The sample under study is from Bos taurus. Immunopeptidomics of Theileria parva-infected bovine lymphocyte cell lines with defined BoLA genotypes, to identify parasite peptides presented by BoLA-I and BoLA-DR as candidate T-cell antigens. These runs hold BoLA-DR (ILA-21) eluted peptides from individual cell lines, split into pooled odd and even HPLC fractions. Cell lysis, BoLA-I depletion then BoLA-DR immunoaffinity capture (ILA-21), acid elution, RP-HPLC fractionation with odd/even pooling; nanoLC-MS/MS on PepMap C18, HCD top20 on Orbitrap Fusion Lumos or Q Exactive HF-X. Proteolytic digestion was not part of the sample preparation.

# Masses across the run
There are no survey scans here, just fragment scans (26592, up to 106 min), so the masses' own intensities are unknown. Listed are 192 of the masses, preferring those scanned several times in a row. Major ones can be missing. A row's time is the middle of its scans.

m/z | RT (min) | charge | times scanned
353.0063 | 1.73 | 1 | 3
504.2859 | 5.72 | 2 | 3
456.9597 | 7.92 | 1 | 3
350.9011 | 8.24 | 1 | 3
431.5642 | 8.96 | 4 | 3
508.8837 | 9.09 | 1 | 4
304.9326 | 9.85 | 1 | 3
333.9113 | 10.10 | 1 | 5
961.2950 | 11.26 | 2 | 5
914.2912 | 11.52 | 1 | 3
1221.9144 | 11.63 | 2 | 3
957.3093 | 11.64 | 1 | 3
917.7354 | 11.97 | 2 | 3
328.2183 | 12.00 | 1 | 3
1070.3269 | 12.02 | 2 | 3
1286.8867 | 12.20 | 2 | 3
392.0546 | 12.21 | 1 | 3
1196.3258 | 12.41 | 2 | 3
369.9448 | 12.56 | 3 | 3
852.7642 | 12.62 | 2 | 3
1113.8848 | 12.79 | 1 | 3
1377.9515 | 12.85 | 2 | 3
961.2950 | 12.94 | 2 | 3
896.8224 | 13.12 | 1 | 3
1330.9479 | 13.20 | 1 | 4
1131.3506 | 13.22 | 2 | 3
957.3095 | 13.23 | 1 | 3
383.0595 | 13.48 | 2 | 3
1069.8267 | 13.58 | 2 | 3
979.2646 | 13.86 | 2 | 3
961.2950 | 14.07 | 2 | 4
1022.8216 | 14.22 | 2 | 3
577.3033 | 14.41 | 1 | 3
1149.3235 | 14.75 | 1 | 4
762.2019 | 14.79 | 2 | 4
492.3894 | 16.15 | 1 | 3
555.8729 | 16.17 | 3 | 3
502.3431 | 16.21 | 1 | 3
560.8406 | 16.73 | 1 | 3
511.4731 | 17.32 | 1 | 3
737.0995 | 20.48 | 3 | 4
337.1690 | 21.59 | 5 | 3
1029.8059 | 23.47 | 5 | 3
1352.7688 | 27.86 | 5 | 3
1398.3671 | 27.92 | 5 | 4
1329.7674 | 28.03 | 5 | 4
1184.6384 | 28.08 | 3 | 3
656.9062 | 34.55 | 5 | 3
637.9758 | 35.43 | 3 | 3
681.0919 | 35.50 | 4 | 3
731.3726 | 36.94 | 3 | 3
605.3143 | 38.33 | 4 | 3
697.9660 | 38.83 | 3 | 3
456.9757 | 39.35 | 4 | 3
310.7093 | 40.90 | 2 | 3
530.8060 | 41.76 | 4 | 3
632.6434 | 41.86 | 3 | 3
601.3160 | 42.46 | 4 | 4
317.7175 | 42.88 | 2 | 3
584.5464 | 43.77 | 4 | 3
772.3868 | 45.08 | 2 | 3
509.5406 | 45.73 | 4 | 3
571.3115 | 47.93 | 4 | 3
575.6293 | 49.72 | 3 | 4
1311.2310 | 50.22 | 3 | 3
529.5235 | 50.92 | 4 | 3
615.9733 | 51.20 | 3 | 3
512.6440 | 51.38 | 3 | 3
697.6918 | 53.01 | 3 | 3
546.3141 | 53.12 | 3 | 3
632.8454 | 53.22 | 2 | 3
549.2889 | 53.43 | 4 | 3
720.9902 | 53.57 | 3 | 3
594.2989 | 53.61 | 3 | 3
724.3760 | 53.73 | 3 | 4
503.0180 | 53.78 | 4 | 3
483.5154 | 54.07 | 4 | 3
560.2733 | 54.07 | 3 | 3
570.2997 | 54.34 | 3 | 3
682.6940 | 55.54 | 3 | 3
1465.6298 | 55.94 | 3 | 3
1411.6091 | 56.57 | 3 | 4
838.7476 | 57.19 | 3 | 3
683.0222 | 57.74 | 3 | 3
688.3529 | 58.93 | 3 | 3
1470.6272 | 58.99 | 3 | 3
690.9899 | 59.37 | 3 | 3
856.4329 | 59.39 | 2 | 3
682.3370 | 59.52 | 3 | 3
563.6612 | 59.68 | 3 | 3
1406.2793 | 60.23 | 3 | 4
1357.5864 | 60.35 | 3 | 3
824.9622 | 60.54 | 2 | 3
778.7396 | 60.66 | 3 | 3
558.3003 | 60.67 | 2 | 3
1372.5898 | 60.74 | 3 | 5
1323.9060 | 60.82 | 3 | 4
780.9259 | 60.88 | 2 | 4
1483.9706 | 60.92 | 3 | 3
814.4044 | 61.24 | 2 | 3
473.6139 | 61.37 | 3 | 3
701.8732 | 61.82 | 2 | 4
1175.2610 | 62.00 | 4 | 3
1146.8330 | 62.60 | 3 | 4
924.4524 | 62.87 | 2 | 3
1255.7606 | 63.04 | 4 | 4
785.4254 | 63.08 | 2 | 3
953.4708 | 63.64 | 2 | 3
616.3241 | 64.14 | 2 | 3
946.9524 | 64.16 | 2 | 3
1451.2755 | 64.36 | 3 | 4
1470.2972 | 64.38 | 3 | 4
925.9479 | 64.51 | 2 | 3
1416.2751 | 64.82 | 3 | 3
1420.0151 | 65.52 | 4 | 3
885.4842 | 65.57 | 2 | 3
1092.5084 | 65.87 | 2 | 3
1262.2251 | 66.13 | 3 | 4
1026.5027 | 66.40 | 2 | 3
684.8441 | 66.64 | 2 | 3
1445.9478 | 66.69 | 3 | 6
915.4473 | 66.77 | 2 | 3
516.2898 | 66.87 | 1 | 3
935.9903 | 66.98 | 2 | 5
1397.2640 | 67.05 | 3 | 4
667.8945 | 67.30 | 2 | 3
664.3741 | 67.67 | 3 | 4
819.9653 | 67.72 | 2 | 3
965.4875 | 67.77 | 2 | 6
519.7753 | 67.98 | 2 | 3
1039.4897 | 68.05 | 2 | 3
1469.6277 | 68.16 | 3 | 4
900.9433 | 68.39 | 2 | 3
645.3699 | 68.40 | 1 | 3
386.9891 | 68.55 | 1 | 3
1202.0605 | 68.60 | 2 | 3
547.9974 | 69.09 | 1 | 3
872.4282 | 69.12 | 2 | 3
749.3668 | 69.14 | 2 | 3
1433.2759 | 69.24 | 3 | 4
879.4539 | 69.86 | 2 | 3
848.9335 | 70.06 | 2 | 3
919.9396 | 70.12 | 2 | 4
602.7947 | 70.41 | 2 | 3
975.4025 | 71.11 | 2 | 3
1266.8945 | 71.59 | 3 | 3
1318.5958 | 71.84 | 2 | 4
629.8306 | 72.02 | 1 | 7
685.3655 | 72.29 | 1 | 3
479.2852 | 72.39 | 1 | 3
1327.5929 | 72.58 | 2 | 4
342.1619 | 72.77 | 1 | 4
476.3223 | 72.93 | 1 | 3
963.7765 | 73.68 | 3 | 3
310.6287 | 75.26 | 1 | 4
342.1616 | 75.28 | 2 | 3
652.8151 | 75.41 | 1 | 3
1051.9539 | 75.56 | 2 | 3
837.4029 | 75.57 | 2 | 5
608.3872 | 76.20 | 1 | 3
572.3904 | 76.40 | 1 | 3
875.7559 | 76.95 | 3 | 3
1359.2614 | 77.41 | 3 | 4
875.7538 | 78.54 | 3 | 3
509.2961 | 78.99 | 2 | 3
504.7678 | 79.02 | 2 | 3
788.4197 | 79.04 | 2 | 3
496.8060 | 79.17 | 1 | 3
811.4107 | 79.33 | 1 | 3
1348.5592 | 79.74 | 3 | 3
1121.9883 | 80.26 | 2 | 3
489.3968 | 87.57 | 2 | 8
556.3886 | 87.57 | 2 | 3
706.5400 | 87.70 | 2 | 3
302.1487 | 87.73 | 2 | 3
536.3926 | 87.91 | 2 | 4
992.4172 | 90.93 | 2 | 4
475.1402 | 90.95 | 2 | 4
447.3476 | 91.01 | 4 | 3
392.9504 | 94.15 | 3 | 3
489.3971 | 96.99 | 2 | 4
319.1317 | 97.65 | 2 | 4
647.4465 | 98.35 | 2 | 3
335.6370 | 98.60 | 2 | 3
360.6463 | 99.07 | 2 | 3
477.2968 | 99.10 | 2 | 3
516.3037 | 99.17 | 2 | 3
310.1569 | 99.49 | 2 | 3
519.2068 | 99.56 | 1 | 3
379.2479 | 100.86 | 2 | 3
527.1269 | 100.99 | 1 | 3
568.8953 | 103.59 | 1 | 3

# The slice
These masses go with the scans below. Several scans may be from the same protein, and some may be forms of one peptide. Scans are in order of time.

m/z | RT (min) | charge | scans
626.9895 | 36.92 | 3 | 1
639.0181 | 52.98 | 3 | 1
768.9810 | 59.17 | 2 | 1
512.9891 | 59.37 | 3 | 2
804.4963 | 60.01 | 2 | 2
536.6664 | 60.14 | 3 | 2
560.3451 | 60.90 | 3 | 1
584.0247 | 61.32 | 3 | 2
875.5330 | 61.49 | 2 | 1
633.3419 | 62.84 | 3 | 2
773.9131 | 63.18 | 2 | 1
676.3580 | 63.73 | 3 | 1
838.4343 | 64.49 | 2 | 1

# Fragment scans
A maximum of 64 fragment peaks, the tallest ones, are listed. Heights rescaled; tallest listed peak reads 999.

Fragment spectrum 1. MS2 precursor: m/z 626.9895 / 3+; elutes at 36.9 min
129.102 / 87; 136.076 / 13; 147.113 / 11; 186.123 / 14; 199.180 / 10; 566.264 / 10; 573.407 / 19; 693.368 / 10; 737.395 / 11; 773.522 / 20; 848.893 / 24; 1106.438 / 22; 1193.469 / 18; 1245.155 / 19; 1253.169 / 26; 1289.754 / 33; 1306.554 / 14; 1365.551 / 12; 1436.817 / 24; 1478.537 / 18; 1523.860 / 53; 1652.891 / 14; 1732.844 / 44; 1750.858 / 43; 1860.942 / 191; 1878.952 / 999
Likeliest peptide: [Gln->pyro-Glu]-QDESFTRGSDSLIKGKK [confident]
Fragment annotation: {"129.102": "y1-H2O", "147.113": "y1", "573.407": "y5", "773.522": "y7", "1106.438": "b10", "1193.469": "b11", "1289.754": "y12", "1306.554": "b12", "1436.817": "y13", "1523.860": "y14", "1652.891": "y15", "1732.844": "b16", "1878.952": "p"}

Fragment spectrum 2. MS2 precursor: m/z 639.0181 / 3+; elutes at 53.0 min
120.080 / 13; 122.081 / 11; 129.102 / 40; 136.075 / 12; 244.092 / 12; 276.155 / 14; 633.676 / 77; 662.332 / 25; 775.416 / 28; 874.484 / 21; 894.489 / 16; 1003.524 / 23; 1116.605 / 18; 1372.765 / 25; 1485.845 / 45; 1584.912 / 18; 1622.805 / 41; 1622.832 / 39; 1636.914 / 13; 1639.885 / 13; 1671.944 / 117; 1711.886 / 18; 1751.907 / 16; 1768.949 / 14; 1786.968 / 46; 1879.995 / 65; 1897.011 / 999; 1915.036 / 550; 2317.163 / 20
Likeliest peptide: QDSVLKQLEVLKEEEK [confident]
Fragment annotation: {"129.102": "y1-H2O", "244.092": "b2", "276.155": "y2", "662.332": "y5", "775.416": "y6", "874.484": "y7", "1003.524": "y8", "1116.605": "y9", "1372.765": "y11", "1485.845": "y12", "1584.912": "y13", "1639.885": "b14", "1671.944": "y14", "1751.907": "b15-NH3", "1786.968": "y15", "1915.036": "p"}

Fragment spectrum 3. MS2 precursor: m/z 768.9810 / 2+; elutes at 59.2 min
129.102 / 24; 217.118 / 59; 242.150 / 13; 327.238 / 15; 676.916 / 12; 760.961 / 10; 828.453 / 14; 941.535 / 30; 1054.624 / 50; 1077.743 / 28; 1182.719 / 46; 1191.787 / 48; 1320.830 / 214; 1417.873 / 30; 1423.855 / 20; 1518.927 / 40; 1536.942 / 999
Likeliest peptide: LAGLKILRVINEPT [confident]
Fragment annotation: {"217.118": "y2", "242.150": "b3", "676.916": "y12++", "828.453": "y7", "941.535": "y8", "1054.624": "y9", "1077.743": "b10", "1182.719": "y10", "1191.787": "b11", "1320.830": "b12", "1417.873": "b13", "1423.855": "y13", "1536.942": "p"}

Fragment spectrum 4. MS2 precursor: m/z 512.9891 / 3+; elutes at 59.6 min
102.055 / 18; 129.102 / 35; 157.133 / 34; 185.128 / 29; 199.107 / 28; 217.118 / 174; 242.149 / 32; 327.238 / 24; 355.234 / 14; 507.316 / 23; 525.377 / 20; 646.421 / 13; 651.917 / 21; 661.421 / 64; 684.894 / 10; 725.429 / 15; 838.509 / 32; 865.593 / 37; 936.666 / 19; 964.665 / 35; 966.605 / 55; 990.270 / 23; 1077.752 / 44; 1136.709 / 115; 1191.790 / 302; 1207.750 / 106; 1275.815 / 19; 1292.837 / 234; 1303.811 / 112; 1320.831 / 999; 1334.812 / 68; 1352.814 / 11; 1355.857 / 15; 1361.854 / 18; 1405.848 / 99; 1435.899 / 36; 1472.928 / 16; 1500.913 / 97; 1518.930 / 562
The same neutral mass as scan 3, in a different charge state and at about the same time. The peaks in common include that scan's b3, b10, b11, b12 and y2.
Likeliest peptide: LAGLKILRVINEPT [confident]
Fragment annotation: {"102.055": "y1-H2O", "157.133": "a2", "185.128": "b2", "199.107": "y2-H2O", "217.118": "y2", "242.149": "b3", "327.238": "a4", "355.234": "b4", "651.917": "b12-H2O++", "865.593": "b8", "936.666": "a9", "964.665": "b9", "1077.752": "b10", "1191.790": "b11", "1292.837": "a12", "1303.811": "b12-NH3", "1320.831": "b12", "1334.812": "y12-H2O", "1352.814": "y12", "1405.848": "y13-H2O"}

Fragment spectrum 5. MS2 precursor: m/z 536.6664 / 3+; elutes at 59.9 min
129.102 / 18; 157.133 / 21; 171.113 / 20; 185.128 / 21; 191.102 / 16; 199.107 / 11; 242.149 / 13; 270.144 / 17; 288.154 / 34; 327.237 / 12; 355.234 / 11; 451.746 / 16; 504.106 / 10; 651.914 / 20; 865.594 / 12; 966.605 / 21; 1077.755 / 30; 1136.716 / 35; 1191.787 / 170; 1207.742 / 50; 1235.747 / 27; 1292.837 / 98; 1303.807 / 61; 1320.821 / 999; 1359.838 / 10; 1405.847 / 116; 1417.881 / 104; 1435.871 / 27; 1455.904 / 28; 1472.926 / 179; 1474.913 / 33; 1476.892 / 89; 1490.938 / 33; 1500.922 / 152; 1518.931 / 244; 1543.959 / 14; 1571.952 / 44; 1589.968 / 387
Compared with scan 3, this peptide measures about 71.03 Da heavier. The peaks in common include that scan's b3, b10, b11, b12 and b13. Moved by the same mass: scan 3's y2 to 288.154 (y3 here).
Likeliest peptide: LAGLKILRVINEPTA [confident]
Fragment annotation: {"157.133": "a2", "171.113": "internal GL", "185.128": "b2", "191.102": "y2", "199.107": "internal PT", "242.149": "b3", "270.144": "y3-H2O", "288.154": "y3", "327.237": "a4", "355.234": "b4", "651.914": "b12-H2O++", "865.594": "b8", "1077.755": "b10", "1191.787": "b11", "1235.747": "y11-H2O", "1292.837": "a12", "1303.807": "b12-NH3", "1320.821": "b12", "1405.847": "y13-H2O", "1417.881": "b13", "1476.892": "y14-H2O", "1490.938": "a14", "1500.922": "b14-H2O", "1518.931": "b14"}

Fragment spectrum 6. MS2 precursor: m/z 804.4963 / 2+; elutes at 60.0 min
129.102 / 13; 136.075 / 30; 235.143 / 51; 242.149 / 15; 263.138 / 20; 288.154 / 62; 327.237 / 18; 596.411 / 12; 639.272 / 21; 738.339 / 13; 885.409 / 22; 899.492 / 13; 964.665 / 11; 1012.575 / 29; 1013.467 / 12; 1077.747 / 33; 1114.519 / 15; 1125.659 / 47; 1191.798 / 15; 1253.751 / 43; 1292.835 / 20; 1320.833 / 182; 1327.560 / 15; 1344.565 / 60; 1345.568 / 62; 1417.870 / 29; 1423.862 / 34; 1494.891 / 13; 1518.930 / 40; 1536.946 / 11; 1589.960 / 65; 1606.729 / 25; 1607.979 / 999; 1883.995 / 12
The same neutral mass as scan 5, in a different charge state and at about the same time. Recurring here: scan 5's b3, b10, b11, b12, b14 and y3.
Likeliest peptide: LAGLKILRVINEPTA [confident]
Fragment annotation: {"242.149": "b3", "288.154": "y3", "596.411": "b6", "899.492": "y8", "964.665": "b9", "1012.575": "y9", "1077.747": "b10", "1125.659": "y10", "1191.798": "b11", "1253.751": "y11", "1292.835": "a12", "1320.833": "b12", "1423.862": "y13", "1494.891": "y14", "1518.930": "b14", "1607.979": "p"}

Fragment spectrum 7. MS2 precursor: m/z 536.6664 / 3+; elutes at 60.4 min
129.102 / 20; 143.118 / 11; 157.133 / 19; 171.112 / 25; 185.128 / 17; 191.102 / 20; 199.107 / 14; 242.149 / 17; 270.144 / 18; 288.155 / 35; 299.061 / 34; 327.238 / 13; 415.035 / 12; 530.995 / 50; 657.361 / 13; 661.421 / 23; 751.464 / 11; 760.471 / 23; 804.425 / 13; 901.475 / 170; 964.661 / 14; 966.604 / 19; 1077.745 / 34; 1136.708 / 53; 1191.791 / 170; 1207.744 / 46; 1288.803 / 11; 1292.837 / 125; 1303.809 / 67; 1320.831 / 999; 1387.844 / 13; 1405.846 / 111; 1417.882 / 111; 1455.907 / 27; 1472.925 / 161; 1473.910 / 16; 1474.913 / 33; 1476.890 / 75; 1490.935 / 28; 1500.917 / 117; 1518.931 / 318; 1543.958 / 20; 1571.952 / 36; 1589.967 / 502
The same precursor as scan 5. Recurring here: scan 5's b3, b10, b11, b12, b13, b14, y2 and y3.
Likeliest peptide: LAGLKILRVINEPTA [confident]
Fragment annotation: {"143.118": "internal GL-CO", "157.133": "a2", "171.112": "internal GL", "185.128": "b2", "191.102": "y2", "199.107": "internal PT", "242.149": "b3", "270.144": "y3-H2O", "288.155": "y3", "964.661": "b9", "1077.745": "b10", "1191.791": "b11", "1292.837": "a12", "1303.809": "b12-NH3", "1320.831": "b12", "1405.846": "y13-H2O", "1417.882": "b13", "1476.890": "y14-H2O", "1490.935": "a14", "1500.917": "b14-H2O", "1518.931": "b14"}

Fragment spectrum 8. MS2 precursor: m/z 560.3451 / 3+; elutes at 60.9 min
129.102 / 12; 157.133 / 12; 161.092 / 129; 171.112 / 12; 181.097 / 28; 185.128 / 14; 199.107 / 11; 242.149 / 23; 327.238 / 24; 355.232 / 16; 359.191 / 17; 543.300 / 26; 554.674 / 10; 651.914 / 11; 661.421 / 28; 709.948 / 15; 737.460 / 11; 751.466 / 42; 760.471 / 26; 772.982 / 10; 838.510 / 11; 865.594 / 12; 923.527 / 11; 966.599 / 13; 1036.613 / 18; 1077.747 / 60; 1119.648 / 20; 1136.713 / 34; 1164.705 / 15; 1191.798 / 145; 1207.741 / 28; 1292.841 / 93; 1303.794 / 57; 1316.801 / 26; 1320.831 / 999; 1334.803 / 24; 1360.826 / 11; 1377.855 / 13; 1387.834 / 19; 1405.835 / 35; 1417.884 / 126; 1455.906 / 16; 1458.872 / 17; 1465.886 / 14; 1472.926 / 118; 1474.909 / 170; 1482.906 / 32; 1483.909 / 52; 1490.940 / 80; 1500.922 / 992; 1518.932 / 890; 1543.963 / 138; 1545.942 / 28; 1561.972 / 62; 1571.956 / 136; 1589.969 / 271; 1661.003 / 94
Against scan 6, the neutral mass is about 71.04 Da heavier. The peaks in common include scan 6's b3, b10, b11, b12 and b14. Shifted by that mass: scan 6's y3 to 359.191 (y4 here).
Likeliest peptide: LAGLKILRVINEPTAA [confident]
Fragment annotation: {"157.133": "a2", "161.092": "y2", "171.112": "internal GL", "181.097": "internal PT-H2O", "185.128": "b2", "199.107": "internal PT", "242.149": "b3", "327.238": "a4", "355.232": "b4", "359.191": "y4", "554.674": "p-NH3+++", "651.914": "b12-H2O++", "865.594": "b8", "1077.747": "b10", "1191.798": "b11", "1292.841": "a12", "1303.794": "b12-NH3", "1320.831": "b12", "1417.884": "b13", "1490.940": "a14", "1500.922": "b14-H2O", "1518.932": "b14", "1561.972": "a15", "1571.956": "b15-H2O", "1589.969": "b15"}

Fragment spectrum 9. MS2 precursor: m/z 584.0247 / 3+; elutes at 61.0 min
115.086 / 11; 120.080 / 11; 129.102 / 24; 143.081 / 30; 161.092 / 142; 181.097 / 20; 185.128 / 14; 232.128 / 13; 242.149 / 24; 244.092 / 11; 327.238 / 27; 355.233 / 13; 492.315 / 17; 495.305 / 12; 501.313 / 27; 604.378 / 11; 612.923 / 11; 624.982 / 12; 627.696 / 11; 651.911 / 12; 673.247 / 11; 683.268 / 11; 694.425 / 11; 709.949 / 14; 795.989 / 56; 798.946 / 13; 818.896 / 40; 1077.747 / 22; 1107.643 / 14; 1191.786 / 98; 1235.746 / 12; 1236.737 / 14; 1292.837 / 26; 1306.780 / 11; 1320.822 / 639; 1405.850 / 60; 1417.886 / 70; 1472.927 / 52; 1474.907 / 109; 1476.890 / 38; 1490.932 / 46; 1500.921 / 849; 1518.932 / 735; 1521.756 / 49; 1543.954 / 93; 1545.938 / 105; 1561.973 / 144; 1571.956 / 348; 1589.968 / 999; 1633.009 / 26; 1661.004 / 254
Against scan 8, the neutral mass is about 71.04 Da heavier. Recurring here: that scan's b4, b10, b11, b12, b13, b14, b15 and y2.
Likeliest peptide: LAGLKILRVINEPTAAA [confident]
Fragment annotation: {"143.081": "y2-H2O", "161.092": "y2", "185.128": "b2", "232.128": "y3", "242.149": "b3", "244.092": "internal NE", "327.238": "a4", "355.233": "b4", "651.911": "b12-H2O++", "1077.747": "b10", "1191.786": "b11", "1292.837": "a12", "1320.822": "b12", "1417.886": "b13", "1490.932": "a14", "1500.921": "b14-H2O", "1518.932": "b14", "1561.973": "a15", "1571.956": "b15-H2O", "1589.968": "b15", "1633.009": "a16", "1661.004": "b16"}

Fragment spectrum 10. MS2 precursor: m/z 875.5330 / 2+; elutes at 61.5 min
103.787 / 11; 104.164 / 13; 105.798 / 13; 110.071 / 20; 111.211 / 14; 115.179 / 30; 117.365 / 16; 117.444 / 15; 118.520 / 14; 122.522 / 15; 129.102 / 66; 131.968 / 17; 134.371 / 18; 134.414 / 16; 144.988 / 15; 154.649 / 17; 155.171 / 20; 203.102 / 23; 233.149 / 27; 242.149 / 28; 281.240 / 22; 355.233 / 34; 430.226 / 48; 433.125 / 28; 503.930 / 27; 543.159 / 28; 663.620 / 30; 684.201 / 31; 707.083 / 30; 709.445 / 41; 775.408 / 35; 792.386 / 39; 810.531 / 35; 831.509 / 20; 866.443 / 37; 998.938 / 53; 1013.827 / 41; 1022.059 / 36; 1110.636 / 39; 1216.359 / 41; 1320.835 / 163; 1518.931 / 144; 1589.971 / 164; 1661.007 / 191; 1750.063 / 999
Same neutral mass as scan 9, in a different charge state and at about the same time. Shared peaks include scan 9's b3, b4, b12, b14, b15 and b16.
Likeliest peptide: LAGLKILRVINEPTAAA [probable]
Fragment annotation: {"242.149": "b3", "355.233": "b4", "430.226": "y5", "709.445": "b13++", "1320.835": "b12", "1518.931": "b14", "1589.971": "b15", "1661.007": "b16", "1750.063": "p"}

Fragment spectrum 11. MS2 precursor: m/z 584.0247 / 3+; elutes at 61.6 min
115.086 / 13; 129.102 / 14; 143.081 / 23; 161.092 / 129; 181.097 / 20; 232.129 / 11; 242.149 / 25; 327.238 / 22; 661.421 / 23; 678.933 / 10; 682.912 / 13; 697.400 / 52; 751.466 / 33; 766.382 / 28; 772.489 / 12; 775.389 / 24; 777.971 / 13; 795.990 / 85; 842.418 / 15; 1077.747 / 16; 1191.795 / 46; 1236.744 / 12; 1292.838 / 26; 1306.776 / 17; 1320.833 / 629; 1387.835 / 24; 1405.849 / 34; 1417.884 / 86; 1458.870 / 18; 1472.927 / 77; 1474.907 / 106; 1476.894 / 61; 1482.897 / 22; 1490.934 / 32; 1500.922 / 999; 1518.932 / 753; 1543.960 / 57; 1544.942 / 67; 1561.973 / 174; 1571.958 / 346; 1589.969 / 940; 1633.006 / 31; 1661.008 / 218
The same precursor as scan 9. Recurring here: scan 9's b11, b12, b13, b14, b15, b16, y2 and y3.
Likeliest peptide: LAGLKILRVINEPTAAA [confident]
Fragment annotation: {"143.081": "y2-H2O", "161.092": "y2", "232.129": "y3", "242.149": "b3", "1077.747": "b10", "1191.795": "b11", "1292.838": "a12", "1320.833": "b12", "1417.884": "b13", "1490.934": "a14", "1500.922": "b14-H2O", "1518.932": "b14", "1561.973": "a15", "1571.958": "b15-H2O", "1589.969": "b15", "1633.006": "a16", "1661.008": "b16"}

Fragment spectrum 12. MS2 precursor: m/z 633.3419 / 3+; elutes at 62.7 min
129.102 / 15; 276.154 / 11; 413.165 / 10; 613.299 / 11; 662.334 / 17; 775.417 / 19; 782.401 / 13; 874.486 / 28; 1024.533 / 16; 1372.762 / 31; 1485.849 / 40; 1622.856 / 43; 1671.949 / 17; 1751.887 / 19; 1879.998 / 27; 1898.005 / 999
Compared with scan 2, the neutral mass is about 17.03 Da lighter. The peaks in common include scan 2's y2, y5, y6, y7, y11, y12 and y14. Moved by the same mass: scan 2's b14 to 1622.856.
Likeliest peptide: [Gln->pyro-Glu]-QDSVLKQLEVLKEEEK [confident]
Fragment annotation: {"129.102": "y1-H2O", "276.154": "y2", "413.165": "b4", "662.334": "y5", "775.417": "y6", "782.401": "b7", "874.486": "y7", "1024.533": "b9", "1372.762": "y11", "1485.849": "y12", "1622.856": "b14", "1671.949": "y14", "1751.887": "b15", "1898.005": "p"}

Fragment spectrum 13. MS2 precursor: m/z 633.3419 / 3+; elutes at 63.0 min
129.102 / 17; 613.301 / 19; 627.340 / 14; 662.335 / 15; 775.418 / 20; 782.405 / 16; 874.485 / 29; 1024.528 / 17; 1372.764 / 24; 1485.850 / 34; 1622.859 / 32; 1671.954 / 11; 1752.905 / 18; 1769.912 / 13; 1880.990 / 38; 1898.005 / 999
The same precursor as scan 12 and at about the same time. Shared peaks include that scan's b9, b14, y5, y6, y7, y11, y12 and y14.
Likeliest peptide: [Gln->pyro-Glu]-QDSVLKQLEVLKEEEK [confident]
Fragment annotation: {"129.102": "y1-H2O", "627.340": "p-H2O+++", "662.335": "y5", "775.418": "y6", "782.405": "b7", "874.485": "y7", "1024.528": "b9", "1372.764": "y11", "1485.850": "y12", "1622.859": "b14", "1671.954": "y14", "1898.005": "p"}

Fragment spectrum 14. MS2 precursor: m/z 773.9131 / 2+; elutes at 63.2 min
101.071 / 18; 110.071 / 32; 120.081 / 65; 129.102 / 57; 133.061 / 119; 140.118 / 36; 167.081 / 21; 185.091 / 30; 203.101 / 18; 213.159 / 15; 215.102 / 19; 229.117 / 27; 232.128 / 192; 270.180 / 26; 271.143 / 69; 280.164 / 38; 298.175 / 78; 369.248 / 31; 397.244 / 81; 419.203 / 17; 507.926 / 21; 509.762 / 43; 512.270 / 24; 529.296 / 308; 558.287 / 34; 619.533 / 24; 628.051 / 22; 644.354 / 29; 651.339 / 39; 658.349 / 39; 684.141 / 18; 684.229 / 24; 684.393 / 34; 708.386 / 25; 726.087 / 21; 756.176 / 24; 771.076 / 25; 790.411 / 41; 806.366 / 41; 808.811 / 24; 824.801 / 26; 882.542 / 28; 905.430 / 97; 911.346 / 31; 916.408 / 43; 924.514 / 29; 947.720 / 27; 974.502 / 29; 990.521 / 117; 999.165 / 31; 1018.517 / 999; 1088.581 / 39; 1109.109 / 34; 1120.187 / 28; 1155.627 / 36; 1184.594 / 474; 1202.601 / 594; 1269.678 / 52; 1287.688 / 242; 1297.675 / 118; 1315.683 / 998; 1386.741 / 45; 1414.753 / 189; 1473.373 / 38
Likeliest peptide: LDYEERVLPSIVN [confident]
Fragment annotation: {"133.061": "y1", "167.081": "internal PS-H2O", "185.091": "internal PS", "213.159": "internal VL", "215.102": "y2-NH3", "229.117": "b2", "232.128": "y2", "280.164": "internal LPS-H2O", "298.175": "internal LPS", "397.244": "internal VLPS", "509.762": "b8++", "512.270": "y5-NH3", "529.296": "y5", "558.287": "b9++", "651.339": "y11-NH3++", "658.349": "b11++", "806.366": "b6", "905.430": "b7", "990.521": "a8", "1018.517": "b8", "1155.627": "y10", "1184.594": "b10-H2O", "1202.601": "b10", "1287.688": "a11", "1297.675": "b11-H2O", "1315.683": "b11", "1414.753": "b12"}

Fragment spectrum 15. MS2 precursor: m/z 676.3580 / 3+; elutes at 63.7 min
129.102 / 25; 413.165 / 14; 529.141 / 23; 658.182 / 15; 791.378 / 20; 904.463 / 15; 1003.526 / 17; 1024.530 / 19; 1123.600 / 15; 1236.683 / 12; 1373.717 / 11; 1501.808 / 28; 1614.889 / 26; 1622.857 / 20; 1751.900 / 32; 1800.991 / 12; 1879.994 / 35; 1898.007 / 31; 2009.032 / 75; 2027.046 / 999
Against scan 12, this peptide measures about 129.05 Da heavier. The peaks in common include scan 12's b4, b9, b14 and b15. Moved by the same mass: scan 12's y5 to 791.378 (y6 here), y6 to 904.463 (y7 here), y7 to 1003.526 (y8 here), y11 to 1501.808 (y12 here), y12 to 1614.889 (y13 here).
Likeliest peptide: [Gln->pyro-Glu]-QDSVLKQLEVLKEEEKE [confident]
Fragment annotation: {"413.165": "b4", "791.378": "y6", "904.463": "y7", "1003.526": "y8", "1024.530": "b9", "1123.600": "b10", "1236.683": "b11", "1373.717": "y11", "1501.808": "y12", "1614.889": "y13", "1622.857": "b14", "1751.900": "b15", "1800.991": "y15", "1879.994": "b16", "1898.007": "y16-H2O", "2027.046": "p"}

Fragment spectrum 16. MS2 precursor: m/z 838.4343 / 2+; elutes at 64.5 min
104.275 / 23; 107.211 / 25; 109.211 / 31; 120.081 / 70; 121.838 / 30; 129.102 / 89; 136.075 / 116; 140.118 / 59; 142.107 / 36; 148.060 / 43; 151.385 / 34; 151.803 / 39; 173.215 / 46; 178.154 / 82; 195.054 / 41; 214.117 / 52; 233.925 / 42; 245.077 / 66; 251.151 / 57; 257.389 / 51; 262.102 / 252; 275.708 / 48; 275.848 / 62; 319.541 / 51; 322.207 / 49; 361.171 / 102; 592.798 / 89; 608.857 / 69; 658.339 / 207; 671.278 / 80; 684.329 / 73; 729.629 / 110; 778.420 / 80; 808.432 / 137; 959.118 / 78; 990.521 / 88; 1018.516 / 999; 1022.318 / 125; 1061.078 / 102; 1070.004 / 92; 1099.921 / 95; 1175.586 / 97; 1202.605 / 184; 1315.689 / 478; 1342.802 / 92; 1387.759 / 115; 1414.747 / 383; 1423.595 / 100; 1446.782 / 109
Against scan 14, the neutral mass is about 129.04 Da heavier. Recurring here: scan 14's b8, b10, b11 and b12. Moved by the same mass: that scan's y1 to 262.102 (y2 here), y2 to 361.171 (y3 here), y5 to 658.339 (y6 here).
Likeliest peptide: LDYEERVLPSIVNE [probable]
Fragment annotation: {"136.075": "Imm-Y", "148.060": "y1", "214.117": "internal VN", "245.077": "y2-NH3", "262.102": "y2", "361.171": "y3", "592.798": "b10-H2O++", "658.339": "y6", "990.521": "a8", "1018.516": "b8", "1202.605": "b10", "1315.689": "b11", "1414.747": "b12"}

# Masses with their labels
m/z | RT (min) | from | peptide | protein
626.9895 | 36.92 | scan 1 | [Gln->pyro-Glu]-QDESFTRGSDSLIKGKK | PHB2
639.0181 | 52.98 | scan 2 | QDSVLKQLEVLKEEEK | KIRREL3
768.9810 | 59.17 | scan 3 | LAGLKILRVINEPT | HSPA13
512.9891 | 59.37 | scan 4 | LAGLKILRVINEPT | HSPA13
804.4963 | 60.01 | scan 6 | LAGLKILRVINEPTA | HSPA13
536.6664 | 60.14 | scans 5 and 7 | LAGLKILRVINEPTA | HSPA13
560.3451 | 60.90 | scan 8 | LAGLKILRVINEPTAA | HSPA13
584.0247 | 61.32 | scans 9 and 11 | LAGLKILRVINEPTAAA | HSPA13
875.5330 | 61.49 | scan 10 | LAGLKILRVINEPTAAA | HSPA13
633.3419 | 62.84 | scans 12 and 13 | [Gln->pyro-Glu]-QDSVLKQLEVLKEEEK | KIRREL3
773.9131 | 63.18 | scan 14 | LDYEERVLPSIVN | PHB2
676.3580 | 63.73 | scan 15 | [Gln->pyro-Glu]-QDSVLKQLEVLKEEEKE | KIRREL3
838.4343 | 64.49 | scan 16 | LDYEERVLPSIVNE | PHB2

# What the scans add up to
- Scans 1, 14 and 16: 3 peptides of Prohibitin-2 (PHB2, Q2HJ97). These scans cover residues 126-139 and 283-299 of its 299 residues.
- Scans 2, 12, 13 and 15: 2 peptides of Kirre like nephrin family adhesion molecule 3 (KIRREL3, A0A3Q1M1Y9). These scans cover residues 610-626 of its 778 residues.
- Scans 3, 4, 5, 6, 7, 8, 9, 10 and 11: 4 peptides of Heat shock 70 kDa protein 13 (HSPA13, Q2TBX4). These scans cover residues 192-208 of its 471 residues.